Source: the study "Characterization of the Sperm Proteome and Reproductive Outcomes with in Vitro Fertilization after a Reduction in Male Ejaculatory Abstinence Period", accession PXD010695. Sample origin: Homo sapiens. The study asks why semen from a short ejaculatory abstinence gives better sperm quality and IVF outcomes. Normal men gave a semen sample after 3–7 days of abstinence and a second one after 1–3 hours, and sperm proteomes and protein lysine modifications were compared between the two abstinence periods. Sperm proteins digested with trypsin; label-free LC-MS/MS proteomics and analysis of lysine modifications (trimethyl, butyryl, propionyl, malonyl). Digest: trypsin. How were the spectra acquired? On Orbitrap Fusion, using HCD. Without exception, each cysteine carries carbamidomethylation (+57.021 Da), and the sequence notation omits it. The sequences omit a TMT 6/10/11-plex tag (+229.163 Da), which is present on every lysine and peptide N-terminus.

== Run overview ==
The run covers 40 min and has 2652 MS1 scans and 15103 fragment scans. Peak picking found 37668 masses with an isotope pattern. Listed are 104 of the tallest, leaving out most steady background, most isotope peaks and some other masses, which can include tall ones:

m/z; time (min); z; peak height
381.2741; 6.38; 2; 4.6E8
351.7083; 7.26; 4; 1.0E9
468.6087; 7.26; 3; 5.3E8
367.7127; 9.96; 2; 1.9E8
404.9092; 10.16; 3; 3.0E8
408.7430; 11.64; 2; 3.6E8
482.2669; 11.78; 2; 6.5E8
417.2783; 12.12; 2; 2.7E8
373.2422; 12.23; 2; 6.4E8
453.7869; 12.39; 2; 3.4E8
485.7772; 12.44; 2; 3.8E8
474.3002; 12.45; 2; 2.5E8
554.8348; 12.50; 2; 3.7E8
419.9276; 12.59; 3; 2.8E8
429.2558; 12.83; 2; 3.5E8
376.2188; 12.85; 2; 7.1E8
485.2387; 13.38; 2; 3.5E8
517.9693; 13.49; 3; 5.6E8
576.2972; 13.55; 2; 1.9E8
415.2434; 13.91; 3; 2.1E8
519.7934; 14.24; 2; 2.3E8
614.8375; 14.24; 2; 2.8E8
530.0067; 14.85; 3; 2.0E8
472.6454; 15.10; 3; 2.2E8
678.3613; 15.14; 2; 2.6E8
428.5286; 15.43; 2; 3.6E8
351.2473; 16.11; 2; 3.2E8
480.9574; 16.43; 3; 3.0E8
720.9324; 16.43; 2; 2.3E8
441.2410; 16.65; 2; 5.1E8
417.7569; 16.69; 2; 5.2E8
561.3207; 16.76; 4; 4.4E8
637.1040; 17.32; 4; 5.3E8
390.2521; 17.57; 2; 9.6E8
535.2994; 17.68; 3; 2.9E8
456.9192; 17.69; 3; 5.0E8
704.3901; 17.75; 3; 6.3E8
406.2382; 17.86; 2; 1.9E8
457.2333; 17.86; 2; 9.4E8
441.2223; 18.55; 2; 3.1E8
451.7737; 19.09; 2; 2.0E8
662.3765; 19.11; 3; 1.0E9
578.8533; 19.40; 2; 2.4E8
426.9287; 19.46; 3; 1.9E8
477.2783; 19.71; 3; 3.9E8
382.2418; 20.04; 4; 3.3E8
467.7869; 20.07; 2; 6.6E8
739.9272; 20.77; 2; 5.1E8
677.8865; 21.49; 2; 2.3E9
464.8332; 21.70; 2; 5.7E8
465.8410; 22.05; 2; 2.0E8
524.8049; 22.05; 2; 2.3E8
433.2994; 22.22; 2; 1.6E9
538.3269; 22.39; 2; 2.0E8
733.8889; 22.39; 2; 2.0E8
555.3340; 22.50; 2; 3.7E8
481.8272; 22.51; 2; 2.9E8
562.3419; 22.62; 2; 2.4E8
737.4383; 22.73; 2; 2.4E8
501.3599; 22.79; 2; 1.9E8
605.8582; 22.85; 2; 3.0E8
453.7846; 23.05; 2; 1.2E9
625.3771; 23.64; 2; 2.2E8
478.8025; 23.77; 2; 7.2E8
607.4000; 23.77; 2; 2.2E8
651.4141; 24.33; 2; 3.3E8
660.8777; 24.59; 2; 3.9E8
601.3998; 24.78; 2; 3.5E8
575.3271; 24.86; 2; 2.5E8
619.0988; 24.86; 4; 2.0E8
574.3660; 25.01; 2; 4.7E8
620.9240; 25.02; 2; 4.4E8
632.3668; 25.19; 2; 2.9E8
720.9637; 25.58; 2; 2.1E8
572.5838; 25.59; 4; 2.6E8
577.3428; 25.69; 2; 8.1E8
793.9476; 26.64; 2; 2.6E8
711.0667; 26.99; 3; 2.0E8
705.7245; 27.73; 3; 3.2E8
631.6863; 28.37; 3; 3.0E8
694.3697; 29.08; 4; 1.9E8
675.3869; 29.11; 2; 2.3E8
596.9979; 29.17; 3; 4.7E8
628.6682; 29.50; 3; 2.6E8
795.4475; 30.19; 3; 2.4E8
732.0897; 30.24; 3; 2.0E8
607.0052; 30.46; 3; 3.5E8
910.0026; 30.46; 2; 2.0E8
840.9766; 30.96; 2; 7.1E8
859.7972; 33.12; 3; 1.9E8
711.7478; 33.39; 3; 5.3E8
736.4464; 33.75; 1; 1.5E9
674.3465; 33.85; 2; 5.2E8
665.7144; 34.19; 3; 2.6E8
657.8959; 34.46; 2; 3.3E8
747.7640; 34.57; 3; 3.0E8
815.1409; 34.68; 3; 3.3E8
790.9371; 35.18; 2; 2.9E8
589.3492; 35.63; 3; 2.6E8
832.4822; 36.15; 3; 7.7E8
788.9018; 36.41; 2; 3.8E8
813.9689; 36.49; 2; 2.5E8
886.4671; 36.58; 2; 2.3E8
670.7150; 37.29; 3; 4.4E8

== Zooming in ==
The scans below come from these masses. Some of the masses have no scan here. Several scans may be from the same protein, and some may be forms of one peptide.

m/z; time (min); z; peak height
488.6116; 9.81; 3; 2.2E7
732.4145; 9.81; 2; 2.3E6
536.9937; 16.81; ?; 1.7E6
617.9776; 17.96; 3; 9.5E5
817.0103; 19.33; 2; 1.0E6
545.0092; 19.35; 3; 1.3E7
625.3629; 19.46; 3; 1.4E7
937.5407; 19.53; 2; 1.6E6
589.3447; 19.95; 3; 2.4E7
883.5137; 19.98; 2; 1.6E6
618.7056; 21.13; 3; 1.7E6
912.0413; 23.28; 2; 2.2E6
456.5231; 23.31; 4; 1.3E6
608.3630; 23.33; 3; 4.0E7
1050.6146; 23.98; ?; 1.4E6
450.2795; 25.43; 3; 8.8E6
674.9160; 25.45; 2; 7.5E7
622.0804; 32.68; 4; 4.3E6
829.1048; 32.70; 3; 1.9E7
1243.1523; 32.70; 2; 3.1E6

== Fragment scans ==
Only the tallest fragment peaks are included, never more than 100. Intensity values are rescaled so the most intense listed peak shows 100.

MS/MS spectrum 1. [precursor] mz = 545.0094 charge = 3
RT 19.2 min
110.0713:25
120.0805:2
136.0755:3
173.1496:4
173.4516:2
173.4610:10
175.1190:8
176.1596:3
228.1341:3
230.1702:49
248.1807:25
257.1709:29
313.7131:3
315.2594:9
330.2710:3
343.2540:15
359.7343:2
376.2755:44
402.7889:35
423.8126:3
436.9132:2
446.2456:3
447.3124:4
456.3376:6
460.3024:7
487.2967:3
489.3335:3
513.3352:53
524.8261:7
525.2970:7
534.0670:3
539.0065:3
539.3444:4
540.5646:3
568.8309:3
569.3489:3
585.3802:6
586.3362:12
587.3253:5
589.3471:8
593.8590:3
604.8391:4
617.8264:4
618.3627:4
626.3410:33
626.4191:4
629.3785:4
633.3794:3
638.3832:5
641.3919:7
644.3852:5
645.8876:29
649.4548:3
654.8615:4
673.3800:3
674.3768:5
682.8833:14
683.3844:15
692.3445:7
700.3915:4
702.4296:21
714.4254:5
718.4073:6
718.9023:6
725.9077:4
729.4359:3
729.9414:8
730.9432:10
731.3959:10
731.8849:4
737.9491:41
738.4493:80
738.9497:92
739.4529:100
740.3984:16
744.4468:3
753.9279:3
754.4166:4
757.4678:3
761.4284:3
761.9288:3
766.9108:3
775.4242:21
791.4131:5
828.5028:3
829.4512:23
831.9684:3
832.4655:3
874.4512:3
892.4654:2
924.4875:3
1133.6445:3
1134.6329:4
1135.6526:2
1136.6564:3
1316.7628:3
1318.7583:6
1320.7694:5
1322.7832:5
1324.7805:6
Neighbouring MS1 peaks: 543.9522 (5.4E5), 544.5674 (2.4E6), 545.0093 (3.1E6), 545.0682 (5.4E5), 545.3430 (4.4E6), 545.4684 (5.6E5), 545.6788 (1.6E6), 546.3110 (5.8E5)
Peptide call: ILEEDKAK
Confidence: 99%
Not ruled out: -
Annotated peaks:
mz,ion
376.2755,y1
447.3124,y2
402.7889,y3(2+)
460.3024,y4(2+)
524.8261,y5(2+)
589.3471,y6(2+)
645.8876,y7(2+)
343.2540,b1
456.3376,b2
585.3802,b3
714.4254,b4
829.4512,b5
593.8590,b6(2+)
629.3785,b7(2+)
315.2594,a1
539.0065,p-18(3+)
230.1702,cleaved tag
539.3444,p-18(3+)+i

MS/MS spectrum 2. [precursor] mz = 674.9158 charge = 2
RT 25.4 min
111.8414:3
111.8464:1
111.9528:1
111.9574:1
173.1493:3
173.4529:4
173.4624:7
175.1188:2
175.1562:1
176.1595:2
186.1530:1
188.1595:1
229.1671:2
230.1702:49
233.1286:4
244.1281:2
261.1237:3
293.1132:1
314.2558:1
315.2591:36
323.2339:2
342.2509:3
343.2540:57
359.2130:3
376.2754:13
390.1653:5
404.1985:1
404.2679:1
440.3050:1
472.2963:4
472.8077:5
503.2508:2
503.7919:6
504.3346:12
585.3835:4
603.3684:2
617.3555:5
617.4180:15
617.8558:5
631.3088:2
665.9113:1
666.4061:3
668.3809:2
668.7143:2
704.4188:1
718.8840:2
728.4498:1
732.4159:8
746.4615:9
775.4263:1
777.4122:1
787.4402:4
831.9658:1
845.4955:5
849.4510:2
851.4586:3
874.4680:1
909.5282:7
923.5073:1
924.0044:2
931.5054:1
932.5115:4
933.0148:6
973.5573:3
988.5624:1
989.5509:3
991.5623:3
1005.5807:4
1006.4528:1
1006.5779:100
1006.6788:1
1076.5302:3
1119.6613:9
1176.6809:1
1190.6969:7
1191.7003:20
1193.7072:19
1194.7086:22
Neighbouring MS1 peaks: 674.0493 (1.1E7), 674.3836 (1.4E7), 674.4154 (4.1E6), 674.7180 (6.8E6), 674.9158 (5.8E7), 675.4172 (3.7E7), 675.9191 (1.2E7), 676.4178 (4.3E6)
Peptide call: LPYELQK
Confidence: 99%
Not ruled out: -
Annotated peaks:
mz,ion
376.2754,y1
504.3346,y2
617.4180,y3
746.4615,y4
909.5282,y5
1006.5779,y6
503.7919,y6(2+)
343.2540,b1
440.3050,b2
603.3684,b3
732.4159,b4
845.4955,b5
973.5573,b6
728.4498,y4-18
988.5624,y6-18
989.5509,y6-17
315.2591,a1
704.4188,a4
665.9113,p-18(2+)
666.4061,p-17(2+)
233.1286,internal-PY-28
261.1237,internal-PY
293.1132,internal-YE
390.1653,internal-PYE
503.2508,internal-PYEL
631.3088,internal-PYELQ
230.1702,cleaved tag

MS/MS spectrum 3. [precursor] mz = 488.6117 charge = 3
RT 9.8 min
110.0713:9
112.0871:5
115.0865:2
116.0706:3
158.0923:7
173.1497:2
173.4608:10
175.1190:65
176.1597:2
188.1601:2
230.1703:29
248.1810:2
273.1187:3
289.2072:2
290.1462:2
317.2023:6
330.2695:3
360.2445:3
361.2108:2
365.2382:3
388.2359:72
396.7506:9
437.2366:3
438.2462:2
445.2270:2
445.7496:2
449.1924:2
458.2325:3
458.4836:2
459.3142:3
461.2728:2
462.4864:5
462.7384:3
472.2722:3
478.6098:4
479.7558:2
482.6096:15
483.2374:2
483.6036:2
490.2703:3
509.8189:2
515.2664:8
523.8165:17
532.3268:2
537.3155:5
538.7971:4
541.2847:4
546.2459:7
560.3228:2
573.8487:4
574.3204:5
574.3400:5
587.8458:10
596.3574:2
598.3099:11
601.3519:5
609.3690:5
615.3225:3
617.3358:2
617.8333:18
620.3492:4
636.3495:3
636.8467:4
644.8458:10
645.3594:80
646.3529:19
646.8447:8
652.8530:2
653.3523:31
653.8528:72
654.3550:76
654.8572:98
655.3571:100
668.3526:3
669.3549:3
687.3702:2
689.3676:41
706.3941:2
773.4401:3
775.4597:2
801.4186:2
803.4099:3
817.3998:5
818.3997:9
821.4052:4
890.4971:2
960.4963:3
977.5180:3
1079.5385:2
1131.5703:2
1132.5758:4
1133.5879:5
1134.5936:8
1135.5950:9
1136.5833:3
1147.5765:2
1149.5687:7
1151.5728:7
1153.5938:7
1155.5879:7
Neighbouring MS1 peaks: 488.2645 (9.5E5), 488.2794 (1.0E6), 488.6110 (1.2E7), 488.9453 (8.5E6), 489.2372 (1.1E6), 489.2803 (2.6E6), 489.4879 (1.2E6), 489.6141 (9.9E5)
Peptide call: SAVSDKQDR
Confidence: 99%
Not ruled out: -
Annotated peaks:
mz,ion
175.1190,y1
290.1462,y2
775.4597,y4
890.4971,y5
445.7496,y5(2+)
977.5180,y6
538.7971,y7(2+)
574.3204,y8(2+)
317.2023,b1
388.2359,b2
574.3400,b4
689.3676,b5
523.8165,b6(2+)
587.8458,b7(2+)
645.3594,b8(2+)
158.0923,y1-17
273.1187,y2-17
437.2366,y5-17(2+)
960.4963,y6-17
636.3495,b8-18(2+)
636.8467,b8-17(2+)
289.2072,a1
360.2445,a2
459.3142,a3
482.6096,p-18(3+)
560.3228,internal-SDK
601.3519,internal-DKQ
112.0871,R-17 immonium
230.1703,cleaved tag

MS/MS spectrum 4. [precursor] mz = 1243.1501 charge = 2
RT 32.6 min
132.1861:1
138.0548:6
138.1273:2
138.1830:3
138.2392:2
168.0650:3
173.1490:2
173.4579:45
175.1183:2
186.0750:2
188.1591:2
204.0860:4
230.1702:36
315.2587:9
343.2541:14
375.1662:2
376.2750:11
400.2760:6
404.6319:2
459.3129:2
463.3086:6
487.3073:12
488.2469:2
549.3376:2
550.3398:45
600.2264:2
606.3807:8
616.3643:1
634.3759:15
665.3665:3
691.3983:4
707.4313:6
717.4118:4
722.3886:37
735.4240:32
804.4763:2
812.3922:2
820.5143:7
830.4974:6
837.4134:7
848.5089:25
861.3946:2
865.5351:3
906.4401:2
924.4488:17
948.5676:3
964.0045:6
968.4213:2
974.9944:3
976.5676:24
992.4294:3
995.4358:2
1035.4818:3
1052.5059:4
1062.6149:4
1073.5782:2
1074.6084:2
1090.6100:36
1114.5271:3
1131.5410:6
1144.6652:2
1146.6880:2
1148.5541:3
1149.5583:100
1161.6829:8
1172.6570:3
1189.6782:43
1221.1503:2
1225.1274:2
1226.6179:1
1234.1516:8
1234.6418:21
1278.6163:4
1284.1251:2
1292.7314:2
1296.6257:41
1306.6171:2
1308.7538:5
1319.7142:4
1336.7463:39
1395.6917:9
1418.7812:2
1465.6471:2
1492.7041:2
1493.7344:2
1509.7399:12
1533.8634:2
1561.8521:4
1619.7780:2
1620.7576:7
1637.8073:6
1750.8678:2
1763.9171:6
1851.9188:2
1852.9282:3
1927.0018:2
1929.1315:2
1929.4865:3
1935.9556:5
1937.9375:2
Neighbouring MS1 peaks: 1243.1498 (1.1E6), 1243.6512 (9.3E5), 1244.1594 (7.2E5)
Peptide call: IGSFTIQNVFPQSDGDSSK
Confidence: 99%
Not ruled out: -
Annotated peaks:
mz,ion
376.2750,y1
463.3086,y2
550.3398,y3
665.3665,y4
722.3886,y5
837.4134,y6
924.4488,y7
1052.5059,y8
1149.5583,y9
1296.6257,y10
1395.6917,y11
1509.7399,y12
1637.8073,y13
1750.8678,y14
1851.9188,y15
343.2541,b1
400.2760,b2
487.3073,b3
634.3759,b4
735.4240,b5
848.5089,b6
976.5676,b7
1090.6100,b8
1189.6782,b9
1336.7463,b10
1561.8521,b12
1763.9171,b14
1935.9556,b16
906.4401,y7-18
1035.4818,y8-17
1131.5410,y9-18
1278.6163,y10-18
1492.7041,y12-17
1619.7780,y13-18
1620.7576,y13-17
616.3643,b4-18
717.4118,b5-18
830.4974,b6-18
1073.5782,b8-17
1172.6570,b9-17
1319.7142,b10-17
315.2587,a1
459.3129,a3
606.3807,a4
707.4313,a5
820.5143,a6
948.5676,a7
1062.6149,a8
1161.6829,a9
1308.7538,a10
1533.8634,a12
1234.1516,p-18(2+)
1234.6418,p-17(2+)
600.2264,internal-PQSDGD
230.1702,cleaved tag
1852.9282,y15+i

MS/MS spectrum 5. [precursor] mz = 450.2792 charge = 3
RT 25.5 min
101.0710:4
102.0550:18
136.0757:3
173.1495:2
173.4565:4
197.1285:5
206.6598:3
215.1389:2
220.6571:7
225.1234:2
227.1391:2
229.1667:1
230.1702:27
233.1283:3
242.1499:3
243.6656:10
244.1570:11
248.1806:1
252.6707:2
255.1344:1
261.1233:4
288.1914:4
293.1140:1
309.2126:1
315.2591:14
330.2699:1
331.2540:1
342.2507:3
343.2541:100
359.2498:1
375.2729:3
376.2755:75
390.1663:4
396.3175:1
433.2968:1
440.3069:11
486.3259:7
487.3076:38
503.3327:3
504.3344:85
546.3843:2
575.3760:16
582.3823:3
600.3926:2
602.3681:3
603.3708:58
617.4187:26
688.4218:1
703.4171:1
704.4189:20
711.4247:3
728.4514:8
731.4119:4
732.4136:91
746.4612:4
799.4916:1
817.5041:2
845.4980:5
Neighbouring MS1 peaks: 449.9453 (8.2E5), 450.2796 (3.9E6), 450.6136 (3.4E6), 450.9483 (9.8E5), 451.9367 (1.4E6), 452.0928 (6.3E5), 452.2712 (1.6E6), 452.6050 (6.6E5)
The same neutral mass as scan 2, at another charge and at about the same time. The peaks in common include scan 2's b2, b3, b4, b5, y1, y2, y3 and y4.
Peptide call: LPYELQK
Confidence: 99%
Not ruled out: -
Annotated peaks:
mz,ion
376.2755,y1
504.3344,y2
252.6707,y2(2+)
617.4187,y3
309.2126,y3(2+)
746.4612,y4
343.2541,b1
440.3069,b2
603.3708,b3
732.4136,b4
845.4980,b5
359.2498,y1-17
486.3259,y2-18
487.3076,y2-17
244.1570,y2-17(2+)
600.3926,y3-17
728.4514,y4-18
315.2591,a1
575.3760,a3
704.4189,a4
817.5041,a5
233.1283,internal-PY-28
242.1499,internal-LQ
261.1233,internal-PY
293.1140,internal-YE
390.1663,internal-PYE
101.0710,Q immonium
102.0550,E immonium
136.0757,Y immonium
230.1702,cleaved tag

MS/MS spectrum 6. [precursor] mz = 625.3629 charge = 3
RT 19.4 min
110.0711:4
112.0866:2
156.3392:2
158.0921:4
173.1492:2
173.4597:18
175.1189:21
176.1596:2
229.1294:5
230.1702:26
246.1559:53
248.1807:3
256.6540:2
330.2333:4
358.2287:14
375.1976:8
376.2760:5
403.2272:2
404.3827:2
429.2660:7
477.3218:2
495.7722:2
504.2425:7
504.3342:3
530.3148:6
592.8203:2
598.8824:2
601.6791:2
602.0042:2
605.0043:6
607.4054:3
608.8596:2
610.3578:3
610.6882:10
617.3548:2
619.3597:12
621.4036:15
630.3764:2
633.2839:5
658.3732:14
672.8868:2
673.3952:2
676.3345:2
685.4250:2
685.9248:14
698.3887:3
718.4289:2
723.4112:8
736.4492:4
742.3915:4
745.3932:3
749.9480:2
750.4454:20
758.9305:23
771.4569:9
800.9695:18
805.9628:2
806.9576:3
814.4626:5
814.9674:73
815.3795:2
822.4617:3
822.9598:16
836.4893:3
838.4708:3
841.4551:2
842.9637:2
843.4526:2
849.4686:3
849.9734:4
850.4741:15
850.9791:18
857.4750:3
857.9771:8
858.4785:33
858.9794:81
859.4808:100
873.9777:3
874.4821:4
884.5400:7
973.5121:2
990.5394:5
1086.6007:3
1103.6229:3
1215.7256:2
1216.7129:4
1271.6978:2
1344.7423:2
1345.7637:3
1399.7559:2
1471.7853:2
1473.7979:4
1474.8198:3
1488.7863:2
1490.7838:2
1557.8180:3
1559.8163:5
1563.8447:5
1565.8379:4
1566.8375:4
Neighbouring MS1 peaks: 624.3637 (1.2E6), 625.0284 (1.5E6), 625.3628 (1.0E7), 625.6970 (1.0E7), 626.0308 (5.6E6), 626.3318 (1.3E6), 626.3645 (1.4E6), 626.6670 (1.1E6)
Peptide call: QATQLLKEEEAR
Confidence: 99%
Not ruled out: -
Annotated peaks:
mz,ion
175.1189,y1
246.1559,y2
375.1976,y3
504.2425,y4
633.2839,y5
990.5394,y6
495.7722,y6(2+)
1103.6229,y7
1216.7129,y8
608.8596,y8(2+)
672.8868,y9(2+)
723.4112,y10(2+)
758.9305,y11(2+)
358.2287,b1
429.2660,b2
530.3148,b3
658.3732,b4
771.4569,b5
884.5400,b6
621.4036,b7(2+)
685.9248,b8(2+)
750.4454,b9(2+)
814.9674,b10(2+)
158.0921,y1-17
229.1294,y2-17
973.5121,y6-17
1086.6007,y7-17
805.9628,b10-18(2+)
330.2333,a1
630.3764,a4
619.3597,p-18(3+)
745.3932,internal-KEEE
112.0866,R-17 immonium
230.1702,cleaved tag

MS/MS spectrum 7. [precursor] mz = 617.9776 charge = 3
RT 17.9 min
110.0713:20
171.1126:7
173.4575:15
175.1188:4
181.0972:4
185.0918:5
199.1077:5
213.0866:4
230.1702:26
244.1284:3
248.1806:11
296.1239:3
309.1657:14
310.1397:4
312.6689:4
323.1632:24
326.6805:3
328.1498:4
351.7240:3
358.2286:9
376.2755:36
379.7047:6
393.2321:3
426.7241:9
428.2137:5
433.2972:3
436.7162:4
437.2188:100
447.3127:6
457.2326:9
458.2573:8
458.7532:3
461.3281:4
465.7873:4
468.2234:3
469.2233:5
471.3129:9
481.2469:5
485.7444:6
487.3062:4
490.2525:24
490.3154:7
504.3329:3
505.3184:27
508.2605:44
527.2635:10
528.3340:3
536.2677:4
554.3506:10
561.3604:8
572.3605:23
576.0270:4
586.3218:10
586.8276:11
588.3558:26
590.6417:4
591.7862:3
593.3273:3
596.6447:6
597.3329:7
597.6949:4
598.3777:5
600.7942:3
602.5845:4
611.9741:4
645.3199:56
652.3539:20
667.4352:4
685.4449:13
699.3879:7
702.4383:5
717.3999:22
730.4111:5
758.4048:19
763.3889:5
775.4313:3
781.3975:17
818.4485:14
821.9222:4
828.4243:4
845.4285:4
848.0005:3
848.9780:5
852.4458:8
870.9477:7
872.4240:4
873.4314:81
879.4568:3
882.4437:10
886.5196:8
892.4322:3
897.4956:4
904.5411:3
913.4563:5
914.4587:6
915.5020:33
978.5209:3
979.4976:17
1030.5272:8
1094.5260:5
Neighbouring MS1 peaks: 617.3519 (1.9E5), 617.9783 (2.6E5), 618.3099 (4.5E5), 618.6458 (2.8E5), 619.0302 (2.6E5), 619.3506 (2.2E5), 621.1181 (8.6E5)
Peptide call: YDHLDPTEM[Oxidation]EK
Confidence: 99%
Not ruled out: -
Annotated peaks:
mz,ion
376.2755,y1
505.3184,y2
652.3539,y3
326.6805,y3(2+)
781.3975,y4
882.4437,y5
979.4976,y6
490.2525,y6(2+)
1094.5260,y7
393.2321,b1
508.2605,b2
645.3199,b3
323.1632,b3(2+)
758.4048,b4
379.7047,b4(2+)
873.4314,b5
437.2188,b5(2+)
485.7444,b6(2+)
536.2677,b7(2+)
600.7942,b8(2+)
487.3062,y2-18
588.3558,y3-64
717.3999,y4-64
763.3889,y4-18
818.4485,y5-64
915.5020,y6-64
481.2469,y6-18(2+)
1030.5272,y7-64
428.2137,b5-18(2+)
527.2635,b7-18(2+)
591.7862,b8-18(2+)
730.4111,a4
596.6447,p-64(3+)
611.9741,p-18(3+)
171.1126,internal-PT-28
181.0972,internal-PT-18
185.0918,internal-DP-28
199.1077,internal-PT
213.0866,internal-DP
310.1397,internal-PTE-18
328.1498,internal-PTE
110.0713,H immonium
230.1702,cleaved tag

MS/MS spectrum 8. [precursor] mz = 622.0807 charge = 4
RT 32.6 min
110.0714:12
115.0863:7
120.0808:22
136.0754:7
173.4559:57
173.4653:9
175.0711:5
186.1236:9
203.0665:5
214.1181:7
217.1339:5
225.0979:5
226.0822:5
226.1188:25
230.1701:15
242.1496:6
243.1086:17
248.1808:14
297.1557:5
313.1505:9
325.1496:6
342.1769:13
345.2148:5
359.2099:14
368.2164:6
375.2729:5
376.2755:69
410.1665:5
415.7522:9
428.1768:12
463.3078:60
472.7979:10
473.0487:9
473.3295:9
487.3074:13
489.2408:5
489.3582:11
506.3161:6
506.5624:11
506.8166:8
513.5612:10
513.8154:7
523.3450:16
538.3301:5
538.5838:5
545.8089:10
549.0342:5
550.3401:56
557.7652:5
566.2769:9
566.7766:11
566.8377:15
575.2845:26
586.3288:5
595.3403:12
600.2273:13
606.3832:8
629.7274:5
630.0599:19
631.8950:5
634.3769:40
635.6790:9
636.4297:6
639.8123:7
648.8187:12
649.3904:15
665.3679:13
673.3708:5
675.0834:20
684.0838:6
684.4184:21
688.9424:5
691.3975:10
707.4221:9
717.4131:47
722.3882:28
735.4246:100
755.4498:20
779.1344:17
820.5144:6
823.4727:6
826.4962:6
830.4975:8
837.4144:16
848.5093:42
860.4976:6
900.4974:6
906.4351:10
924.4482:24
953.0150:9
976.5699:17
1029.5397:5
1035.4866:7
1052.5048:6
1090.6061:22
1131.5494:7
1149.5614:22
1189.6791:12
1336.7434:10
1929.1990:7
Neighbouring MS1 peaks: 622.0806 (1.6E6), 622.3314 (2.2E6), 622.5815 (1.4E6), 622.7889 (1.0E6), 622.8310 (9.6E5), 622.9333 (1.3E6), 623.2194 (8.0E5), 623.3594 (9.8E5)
The same neutral mass as scan 4, at another charge and at about the same time. Shared peaks include scan 4's y2, y3, y4, y5, y6, y7, y8 and y9.
Peptide call: IGSFTIQNVFPQSDGDSSK
Confidence: 99%
Not ruled out: -
Annotated peaks:
mz,ion
376.2755,y1
463.3078,y2
550.3401,y3
665.3679,y4
722.3882,y5
837.4144,y6
924.4482,y7
1052.5048,y8
1149.5614,y9
575.2845,y9(2+)
648.8187,y10(2+)
487.3074,b3
634.3769,b4
735.4246,b5
848.5093,b6
976.5699,b7
1090.6061,b8
1189.6791,b9
1336.7434,b10
906.4351,y7-18
1035.4866,y8-17
1131.5494,y9-18
566.2769,y9-18(2+)
566.7766,y9-17(2+)
639.8123,y10-18(2+)
717.4131,b5-18
830.4975,b6-18
606.3832,a4
820.5144,a6
175.0711,internal-SS
186.1236,internal-NV-28
203.0665,internal-SD
214.1181,internal-NV
226.1188,internal-PQ
242.1496,internal-IQ
243.1086,internal-QN
313.1505,internal-PQS
342.1769,internal-QNV
428.1768,internal-PQSD
600.2273,internal-PQSDGD
120.0808,F immonium
230.1701,cleaved tag

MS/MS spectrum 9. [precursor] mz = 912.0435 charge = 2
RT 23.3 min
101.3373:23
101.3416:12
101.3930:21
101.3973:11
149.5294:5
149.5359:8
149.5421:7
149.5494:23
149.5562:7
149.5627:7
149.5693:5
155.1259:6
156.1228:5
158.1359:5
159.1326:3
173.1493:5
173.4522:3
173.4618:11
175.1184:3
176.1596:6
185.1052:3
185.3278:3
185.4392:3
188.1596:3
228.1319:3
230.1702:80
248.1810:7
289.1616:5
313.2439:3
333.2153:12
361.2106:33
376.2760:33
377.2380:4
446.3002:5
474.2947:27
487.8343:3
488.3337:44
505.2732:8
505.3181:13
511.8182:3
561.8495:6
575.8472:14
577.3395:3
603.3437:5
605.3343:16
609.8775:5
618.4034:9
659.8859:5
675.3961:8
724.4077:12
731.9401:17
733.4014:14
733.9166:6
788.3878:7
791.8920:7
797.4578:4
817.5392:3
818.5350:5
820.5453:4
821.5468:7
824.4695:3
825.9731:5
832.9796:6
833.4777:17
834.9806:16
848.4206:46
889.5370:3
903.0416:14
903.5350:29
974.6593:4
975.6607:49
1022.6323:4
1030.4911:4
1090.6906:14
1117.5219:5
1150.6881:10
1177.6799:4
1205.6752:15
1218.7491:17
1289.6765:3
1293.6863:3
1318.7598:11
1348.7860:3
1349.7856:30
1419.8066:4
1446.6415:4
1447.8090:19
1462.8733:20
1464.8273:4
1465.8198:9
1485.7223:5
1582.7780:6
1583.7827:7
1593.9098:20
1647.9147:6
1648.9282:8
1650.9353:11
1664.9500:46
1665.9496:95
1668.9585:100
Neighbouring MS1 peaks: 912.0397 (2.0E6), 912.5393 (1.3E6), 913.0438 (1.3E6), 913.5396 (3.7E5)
Peptide call: MIMQDKLEK
Confidence: 99%
Not ruled out: -
Annotated peaks:
mz,ion
376.2760,y1
505.3181,y2
618.4034,y3
975.6607,y4
488.3337,y4(2+)
1090.6906,y5
1218.7491,y6
609.8775,y6(2+)
1349.7856,y7
675.3961,y7(2+)
1462.8733,y8
731.9401,y8(2+)
361.2106,b1
474.2947,b2
605.3343,b3
733.4014,b4
848.4206,b5
1205.6752,b6
603.3437,b6(2+)
1318.7598,b7
659.8859,b7(2+)
1447.8090,b8
724.4077,b8(2+)
333.2153,a1
446.3002,a2
577.3395,a3
1177.6799,a6
1419.8066,a8
903.0416,p-18(2+)
903.5350,p-17(2+)
230.1702,cleaved tag

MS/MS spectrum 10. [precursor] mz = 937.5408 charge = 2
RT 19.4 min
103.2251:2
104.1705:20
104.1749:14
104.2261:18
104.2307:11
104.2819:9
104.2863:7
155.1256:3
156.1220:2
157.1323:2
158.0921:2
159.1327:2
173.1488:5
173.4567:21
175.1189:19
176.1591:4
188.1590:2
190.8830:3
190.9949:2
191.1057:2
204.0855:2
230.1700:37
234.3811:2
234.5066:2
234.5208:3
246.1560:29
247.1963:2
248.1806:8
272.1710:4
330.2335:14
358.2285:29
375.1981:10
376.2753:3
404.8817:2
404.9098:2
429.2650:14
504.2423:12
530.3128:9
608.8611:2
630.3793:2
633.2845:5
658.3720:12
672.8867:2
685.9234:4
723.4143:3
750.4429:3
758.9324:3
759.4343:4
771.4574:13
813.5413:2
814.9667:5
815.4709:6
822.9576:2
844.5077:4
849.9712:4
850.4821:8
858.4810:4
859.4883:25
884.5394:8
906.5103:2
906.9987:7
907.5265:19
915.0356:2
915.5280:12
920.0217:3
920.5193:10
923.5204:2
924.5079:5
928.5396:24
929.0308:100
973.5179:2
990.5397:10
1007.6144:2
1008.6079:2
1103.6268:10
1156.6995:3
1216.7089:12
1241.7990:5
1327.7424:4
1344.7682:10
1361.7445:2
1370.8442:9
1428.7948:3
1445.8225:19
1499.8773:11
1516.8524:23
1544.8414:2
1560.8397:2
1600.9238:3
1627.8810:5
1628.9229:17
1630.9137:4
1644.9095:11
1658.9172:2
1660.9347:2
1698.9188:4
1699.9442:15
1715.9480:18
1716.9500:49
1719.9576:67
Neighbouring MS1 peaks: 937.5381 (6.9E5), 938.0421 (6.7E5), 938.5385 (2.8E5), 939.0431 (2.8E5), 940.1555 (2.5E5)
Same neutral mass as scan 6, in a different charge state and at about the same time. The peaks in common include scan 6's y5, y6, y7, y8, y8(2+), y9(2+), y10(2+) and y11(2+).
Peptide call: QATQLLKEEEAR
Confidence: 99%
Not ruled out: -
Annotated peaks:
mz,ion
175.1189,y1
246.1560,y2
375.1981,y3
504.2423,y4
633.2845,y5
990.5397,y6
1103.6268,y7
1216.7089,y8
608.8611,y8(2+)
1344.7682,y9
672.8867,y9(2+)
1445.8225,y10
723.4143,y10(2+)
1516.8524,y11
758.9324,y11(2+)
358.2285,b1
429.2650,b2
530.3128,b3
658.3720,b4
771.4574,b5
884.5394,b6
1241.7990,b7
1370.8442,b8
685.9234,b8(2+)
1499.8773,b9
750.4429,b9(2+)
1628.9229,b10
814.9667,b10(2+)
850.4821,b11(2+)
158.0921,y1-17
973.5179,y6-17
1327.7424,y9-17
1428.7948,y10-17
330.2335,a1
630.3793,a4
1600.9238,a10
928.5396,p-18(2+)
929.0308,p-17(2+)
230.1700,cleaved tag
759.4343,y11(2+)+i
815.4709,b10(2+)+i

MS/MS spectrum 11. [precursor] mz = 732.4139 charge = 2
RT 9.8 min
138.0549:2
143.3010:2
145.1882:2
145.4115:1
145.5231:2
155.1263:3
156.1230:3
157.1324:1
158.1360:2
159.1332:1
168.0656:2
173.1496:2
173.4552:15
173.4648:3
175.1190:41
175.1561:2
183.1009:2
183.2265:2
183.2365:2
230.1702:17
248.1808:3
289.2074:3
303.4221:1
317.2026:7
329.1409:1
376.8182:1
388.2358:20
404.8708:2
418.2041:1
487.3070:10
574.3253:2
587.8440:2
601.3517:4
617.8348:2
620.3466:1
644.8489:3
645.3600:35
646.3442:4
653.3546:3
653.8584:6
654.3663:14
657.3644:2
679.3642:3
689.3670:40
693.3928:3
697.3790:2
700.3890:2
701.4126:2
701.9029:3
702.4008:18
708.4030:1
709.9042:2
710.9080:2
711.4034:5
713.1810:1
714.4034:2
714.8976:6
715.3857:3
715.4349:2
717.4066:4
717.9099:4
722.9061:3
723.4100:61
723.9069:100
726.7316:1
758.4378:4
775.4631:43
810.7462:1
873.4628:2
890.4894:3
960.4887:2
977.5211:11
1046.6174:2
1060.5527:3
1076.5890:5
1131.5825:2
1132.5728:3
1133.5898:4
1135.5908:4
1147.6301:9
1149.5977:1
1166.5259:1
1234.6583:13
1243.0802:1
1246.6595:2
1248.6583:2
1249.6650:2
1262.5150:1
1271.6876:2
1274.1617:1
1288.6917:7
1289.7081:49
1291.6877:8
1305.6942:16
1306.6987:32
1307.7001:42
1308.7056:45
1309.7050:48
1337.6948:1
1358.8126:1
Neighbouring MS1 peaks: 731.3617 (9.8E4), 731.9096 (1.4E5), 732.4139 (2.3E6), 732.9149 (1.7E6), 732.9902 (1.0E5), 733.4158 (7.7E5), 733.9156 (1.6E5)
The same neutral mass as scan 3, at another charge and at about the same time. Shared peaks include scan 3's b2, b5, b7(2+), b8(2+), y1, y4, y5 and y6.
Peptide call: SAVSDKQDR
Confidence: 99%
Not ruled out: -
Annotated peaks:
mz,ion
175.1190,y1
418.2041,y3
775.4631,y4
890.4894,y5
977.5211,y6
1076.5890,y7
1147.6301,y8
317.2026,b1
388.2358,b2
487.3070,b3
689.3670,b5
1046.6174,b6
587.8440,b7(2+)
1289.7081,b8
645.3600,b8(2+)
758.4378,y4-17
873.4628,y5-17
960.4887,y6-17
1271.6876,b8-18
289.2074,a1
723.4100,p-18(2+)
723.9069,p-17(2+)
601.3517,internal-DKQ
230.1702,cleaved tag

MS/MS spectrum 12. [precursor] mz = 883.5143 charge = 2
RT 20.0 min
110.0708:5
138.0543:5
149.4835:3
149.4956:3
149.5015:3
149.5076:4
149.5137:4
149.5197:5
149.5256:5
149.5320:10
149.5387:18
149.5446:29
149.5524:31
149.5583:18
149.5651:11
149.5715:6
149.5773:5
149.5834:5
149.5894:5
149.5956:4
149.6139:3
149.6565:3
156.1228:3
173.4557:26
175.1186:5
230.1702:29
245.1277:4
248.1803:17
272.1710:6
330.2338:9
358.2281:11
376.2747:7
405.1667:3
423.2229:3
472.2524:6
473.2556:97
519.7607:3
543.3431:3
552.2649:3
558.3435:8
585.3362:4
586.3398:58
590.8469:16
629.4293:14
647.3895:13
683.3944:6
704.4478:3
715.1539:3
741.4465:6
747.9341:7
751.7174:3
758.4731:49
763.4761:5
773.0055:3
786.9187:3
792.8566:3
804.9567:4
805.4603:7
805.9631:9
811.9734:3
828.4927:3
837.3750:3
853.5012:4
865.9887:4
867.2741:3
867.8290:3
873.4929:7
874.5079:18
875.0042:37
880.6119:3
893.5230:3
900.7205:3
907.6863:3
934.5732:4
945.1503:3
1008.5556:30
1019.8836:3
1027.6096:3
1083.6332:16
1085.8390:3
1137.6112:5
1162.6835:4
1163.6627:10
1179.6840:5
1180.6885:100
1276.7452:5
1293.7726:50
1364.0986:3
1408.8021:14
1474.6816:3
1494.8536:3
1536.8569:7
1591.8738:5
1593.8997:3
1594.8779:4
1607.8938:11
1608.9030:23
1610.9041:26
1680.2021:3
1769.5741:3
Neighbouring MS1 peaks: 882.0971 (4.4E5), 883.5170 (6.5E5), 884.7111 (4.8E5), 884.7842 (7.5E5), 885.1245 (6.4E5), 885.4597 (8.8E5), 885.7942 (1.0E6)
Peptide call: QDLPPLDEKPR
Confidence: 99%
Not ruled out: -
Annotated peaks:
mz,ion
175.1186,y1
272.1710,y2
629.4293,y3
758.4731,y4
873.4929,y5
1083.6332,y7
1180.6885,y8
590.8469,y8(2+)
1293.7726,y9
647.3895,y9(2+)
1408.8021,y10
358.2281,b1
473.2556,b2
586.3398,b3
683.3944,b4
893.5230,b6
1008.5556,b7
1494.8536,b9
747.9341,b9(2+)
741.4465,y4-17
1162.6835,y8-18
1163.6627,y8-17
1276.7452,y9-17
330.2338,a1
558.3435,a3
874.5079,p-18(2+)
875.0042,p-17(2+)
423.2229,internal-DLPP
552.2649,internal-PPLDE
230.1702,cleaved tag

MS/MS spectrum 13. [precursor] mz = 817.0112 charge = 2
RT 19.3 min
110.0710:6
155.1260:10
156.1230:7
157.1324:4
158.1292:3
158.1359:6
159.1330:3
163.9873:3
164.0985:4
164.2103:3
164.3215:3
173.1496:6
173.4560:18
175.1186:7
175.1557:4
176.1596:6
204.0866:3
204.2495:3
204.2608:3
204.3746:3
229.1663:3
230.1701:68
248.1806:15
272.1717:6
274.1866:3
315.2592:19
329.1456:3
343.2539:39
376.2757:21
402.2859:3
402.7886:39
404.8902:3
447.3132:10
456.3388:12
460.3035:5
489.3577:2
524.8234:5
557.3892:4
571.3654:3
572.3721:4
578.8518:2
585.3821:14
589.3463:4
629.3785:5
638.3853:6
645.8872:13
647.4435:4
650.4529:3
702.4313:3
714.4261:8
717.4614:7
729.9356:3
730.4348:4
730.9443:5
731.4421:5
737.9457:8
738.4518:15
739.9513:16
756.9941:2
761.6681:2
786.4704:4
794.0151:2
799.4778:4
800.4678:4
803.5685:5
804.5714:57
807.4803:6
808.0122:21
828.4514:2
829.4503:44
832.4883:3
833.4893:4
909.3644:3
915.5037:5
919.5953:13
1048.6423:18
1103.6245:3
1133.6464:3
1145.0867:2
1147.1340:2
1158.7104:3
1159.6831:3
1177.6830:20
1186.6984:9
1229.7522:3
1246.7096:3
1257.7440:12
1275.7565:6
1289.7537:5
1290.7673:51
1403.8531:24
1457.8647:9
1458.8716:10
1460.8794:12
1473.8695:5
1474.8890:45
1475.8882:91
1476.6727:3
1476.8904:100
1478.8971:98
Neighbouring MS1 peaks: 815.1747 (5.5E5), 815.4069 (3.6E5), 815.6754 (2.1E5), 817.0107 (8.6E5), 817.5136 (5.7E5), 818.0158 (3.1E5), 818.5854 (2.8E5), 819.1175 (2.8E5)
The same neutral mass as scan 1, in a different charge state and at about the same time. Recurring here: scan 1's b5, b7(2+), y1, y2, y4(2+), y5(2+), y6(2+) and y7(2+).
Peptide call: ILEEDKAK
Confidence: 99%
Not ruled out: -
Annotated peaks:
mz,ion
376.2757,y1
447.3132,y2
804.5714,y3
919.5953,y4
460.3035,y4(2+)
1048.6423,y5
524.8234,y5(2+)
1177.6830,y6
589.3463,y6(2+)
1290.7673,y7
645.8872,y7(2+)
343.2539,b1
456.3388,b2
585.3821,b3
714.4261,b4
829.4503,b5
1186.6984,b6
1257.7440,b7
629.3785,b7(2+)
1159.6831,y6-18
315.2592,a1
557.3892,a3
1158.7104,a6
1229.7522,a7
808.0122,p-18(2+)
230.1701,cleaved tag

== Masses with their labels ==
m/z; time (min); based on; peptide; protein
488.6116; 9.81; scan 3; SAVSDKQDR; HSPA4L
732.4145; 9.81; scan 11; SAVSDKQDR; HSPA4L
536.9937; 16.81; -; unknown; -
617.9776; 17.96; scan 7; YDHLDPTEM[Oxidation]EK; HSPA4L
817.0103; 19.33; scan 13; ILEEDKAK; CFAP53
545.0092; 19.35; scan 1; ILEEDKAK; CFAP53
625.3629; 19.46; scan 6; QATQLLKEEEAR; CFAP53
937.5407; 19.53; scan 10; QATQLLKEEEAR; CFAP53
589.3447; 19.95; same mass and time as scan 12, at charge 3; QDLPPLDEKPR; HSPA4L
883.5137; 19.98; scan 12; QDLPPLDEKPR; HSPA4L
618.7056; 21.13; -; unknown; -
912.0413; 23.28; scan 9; MIMQDKLEK; HSPA4L (or a close relative)
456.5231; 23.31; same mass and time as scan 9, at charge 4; MIMQDKLEK; HSPA4L (or a close relative)
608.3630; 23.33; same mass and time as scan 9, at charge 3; MIMQDKLEK; HSPA4L (or a close relative)
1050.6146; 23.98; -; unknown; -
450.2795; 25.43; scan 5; LPYELQK; HSPA4L
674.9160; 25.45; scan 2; LPYELQK; HSPA4L
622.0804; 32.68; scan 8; IGSFTIQNVFPQSDGDSSK; HSPA4L
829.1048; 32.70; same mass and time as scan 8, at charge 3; IGSFTIQNVFPQSDGDSSK; HSPA4L
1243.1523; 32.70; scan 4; IGSFTIQNVFPQSDGDSSK; HSPA4L

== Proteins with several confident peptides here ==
- Scans 1, 6, 10 and 13: 2 peptides of Cilia- and flagella-associated protein 53 (CFAP53, Q96M91). These scans cover residues 246-257 and 363-370 of its 514 residues.
- Scans 2, 3, 4, 5, 7, 8, 9, 11 and 12: 6 peptides of Heat shock 70 kDa protein 4L (HSPA4L, O95757). These scans cover residues 87-93, 186-196, 459-477, 559-567, 607-615 and 726-736 of its 839 residues. 1 of the peptides could also come from a close relative.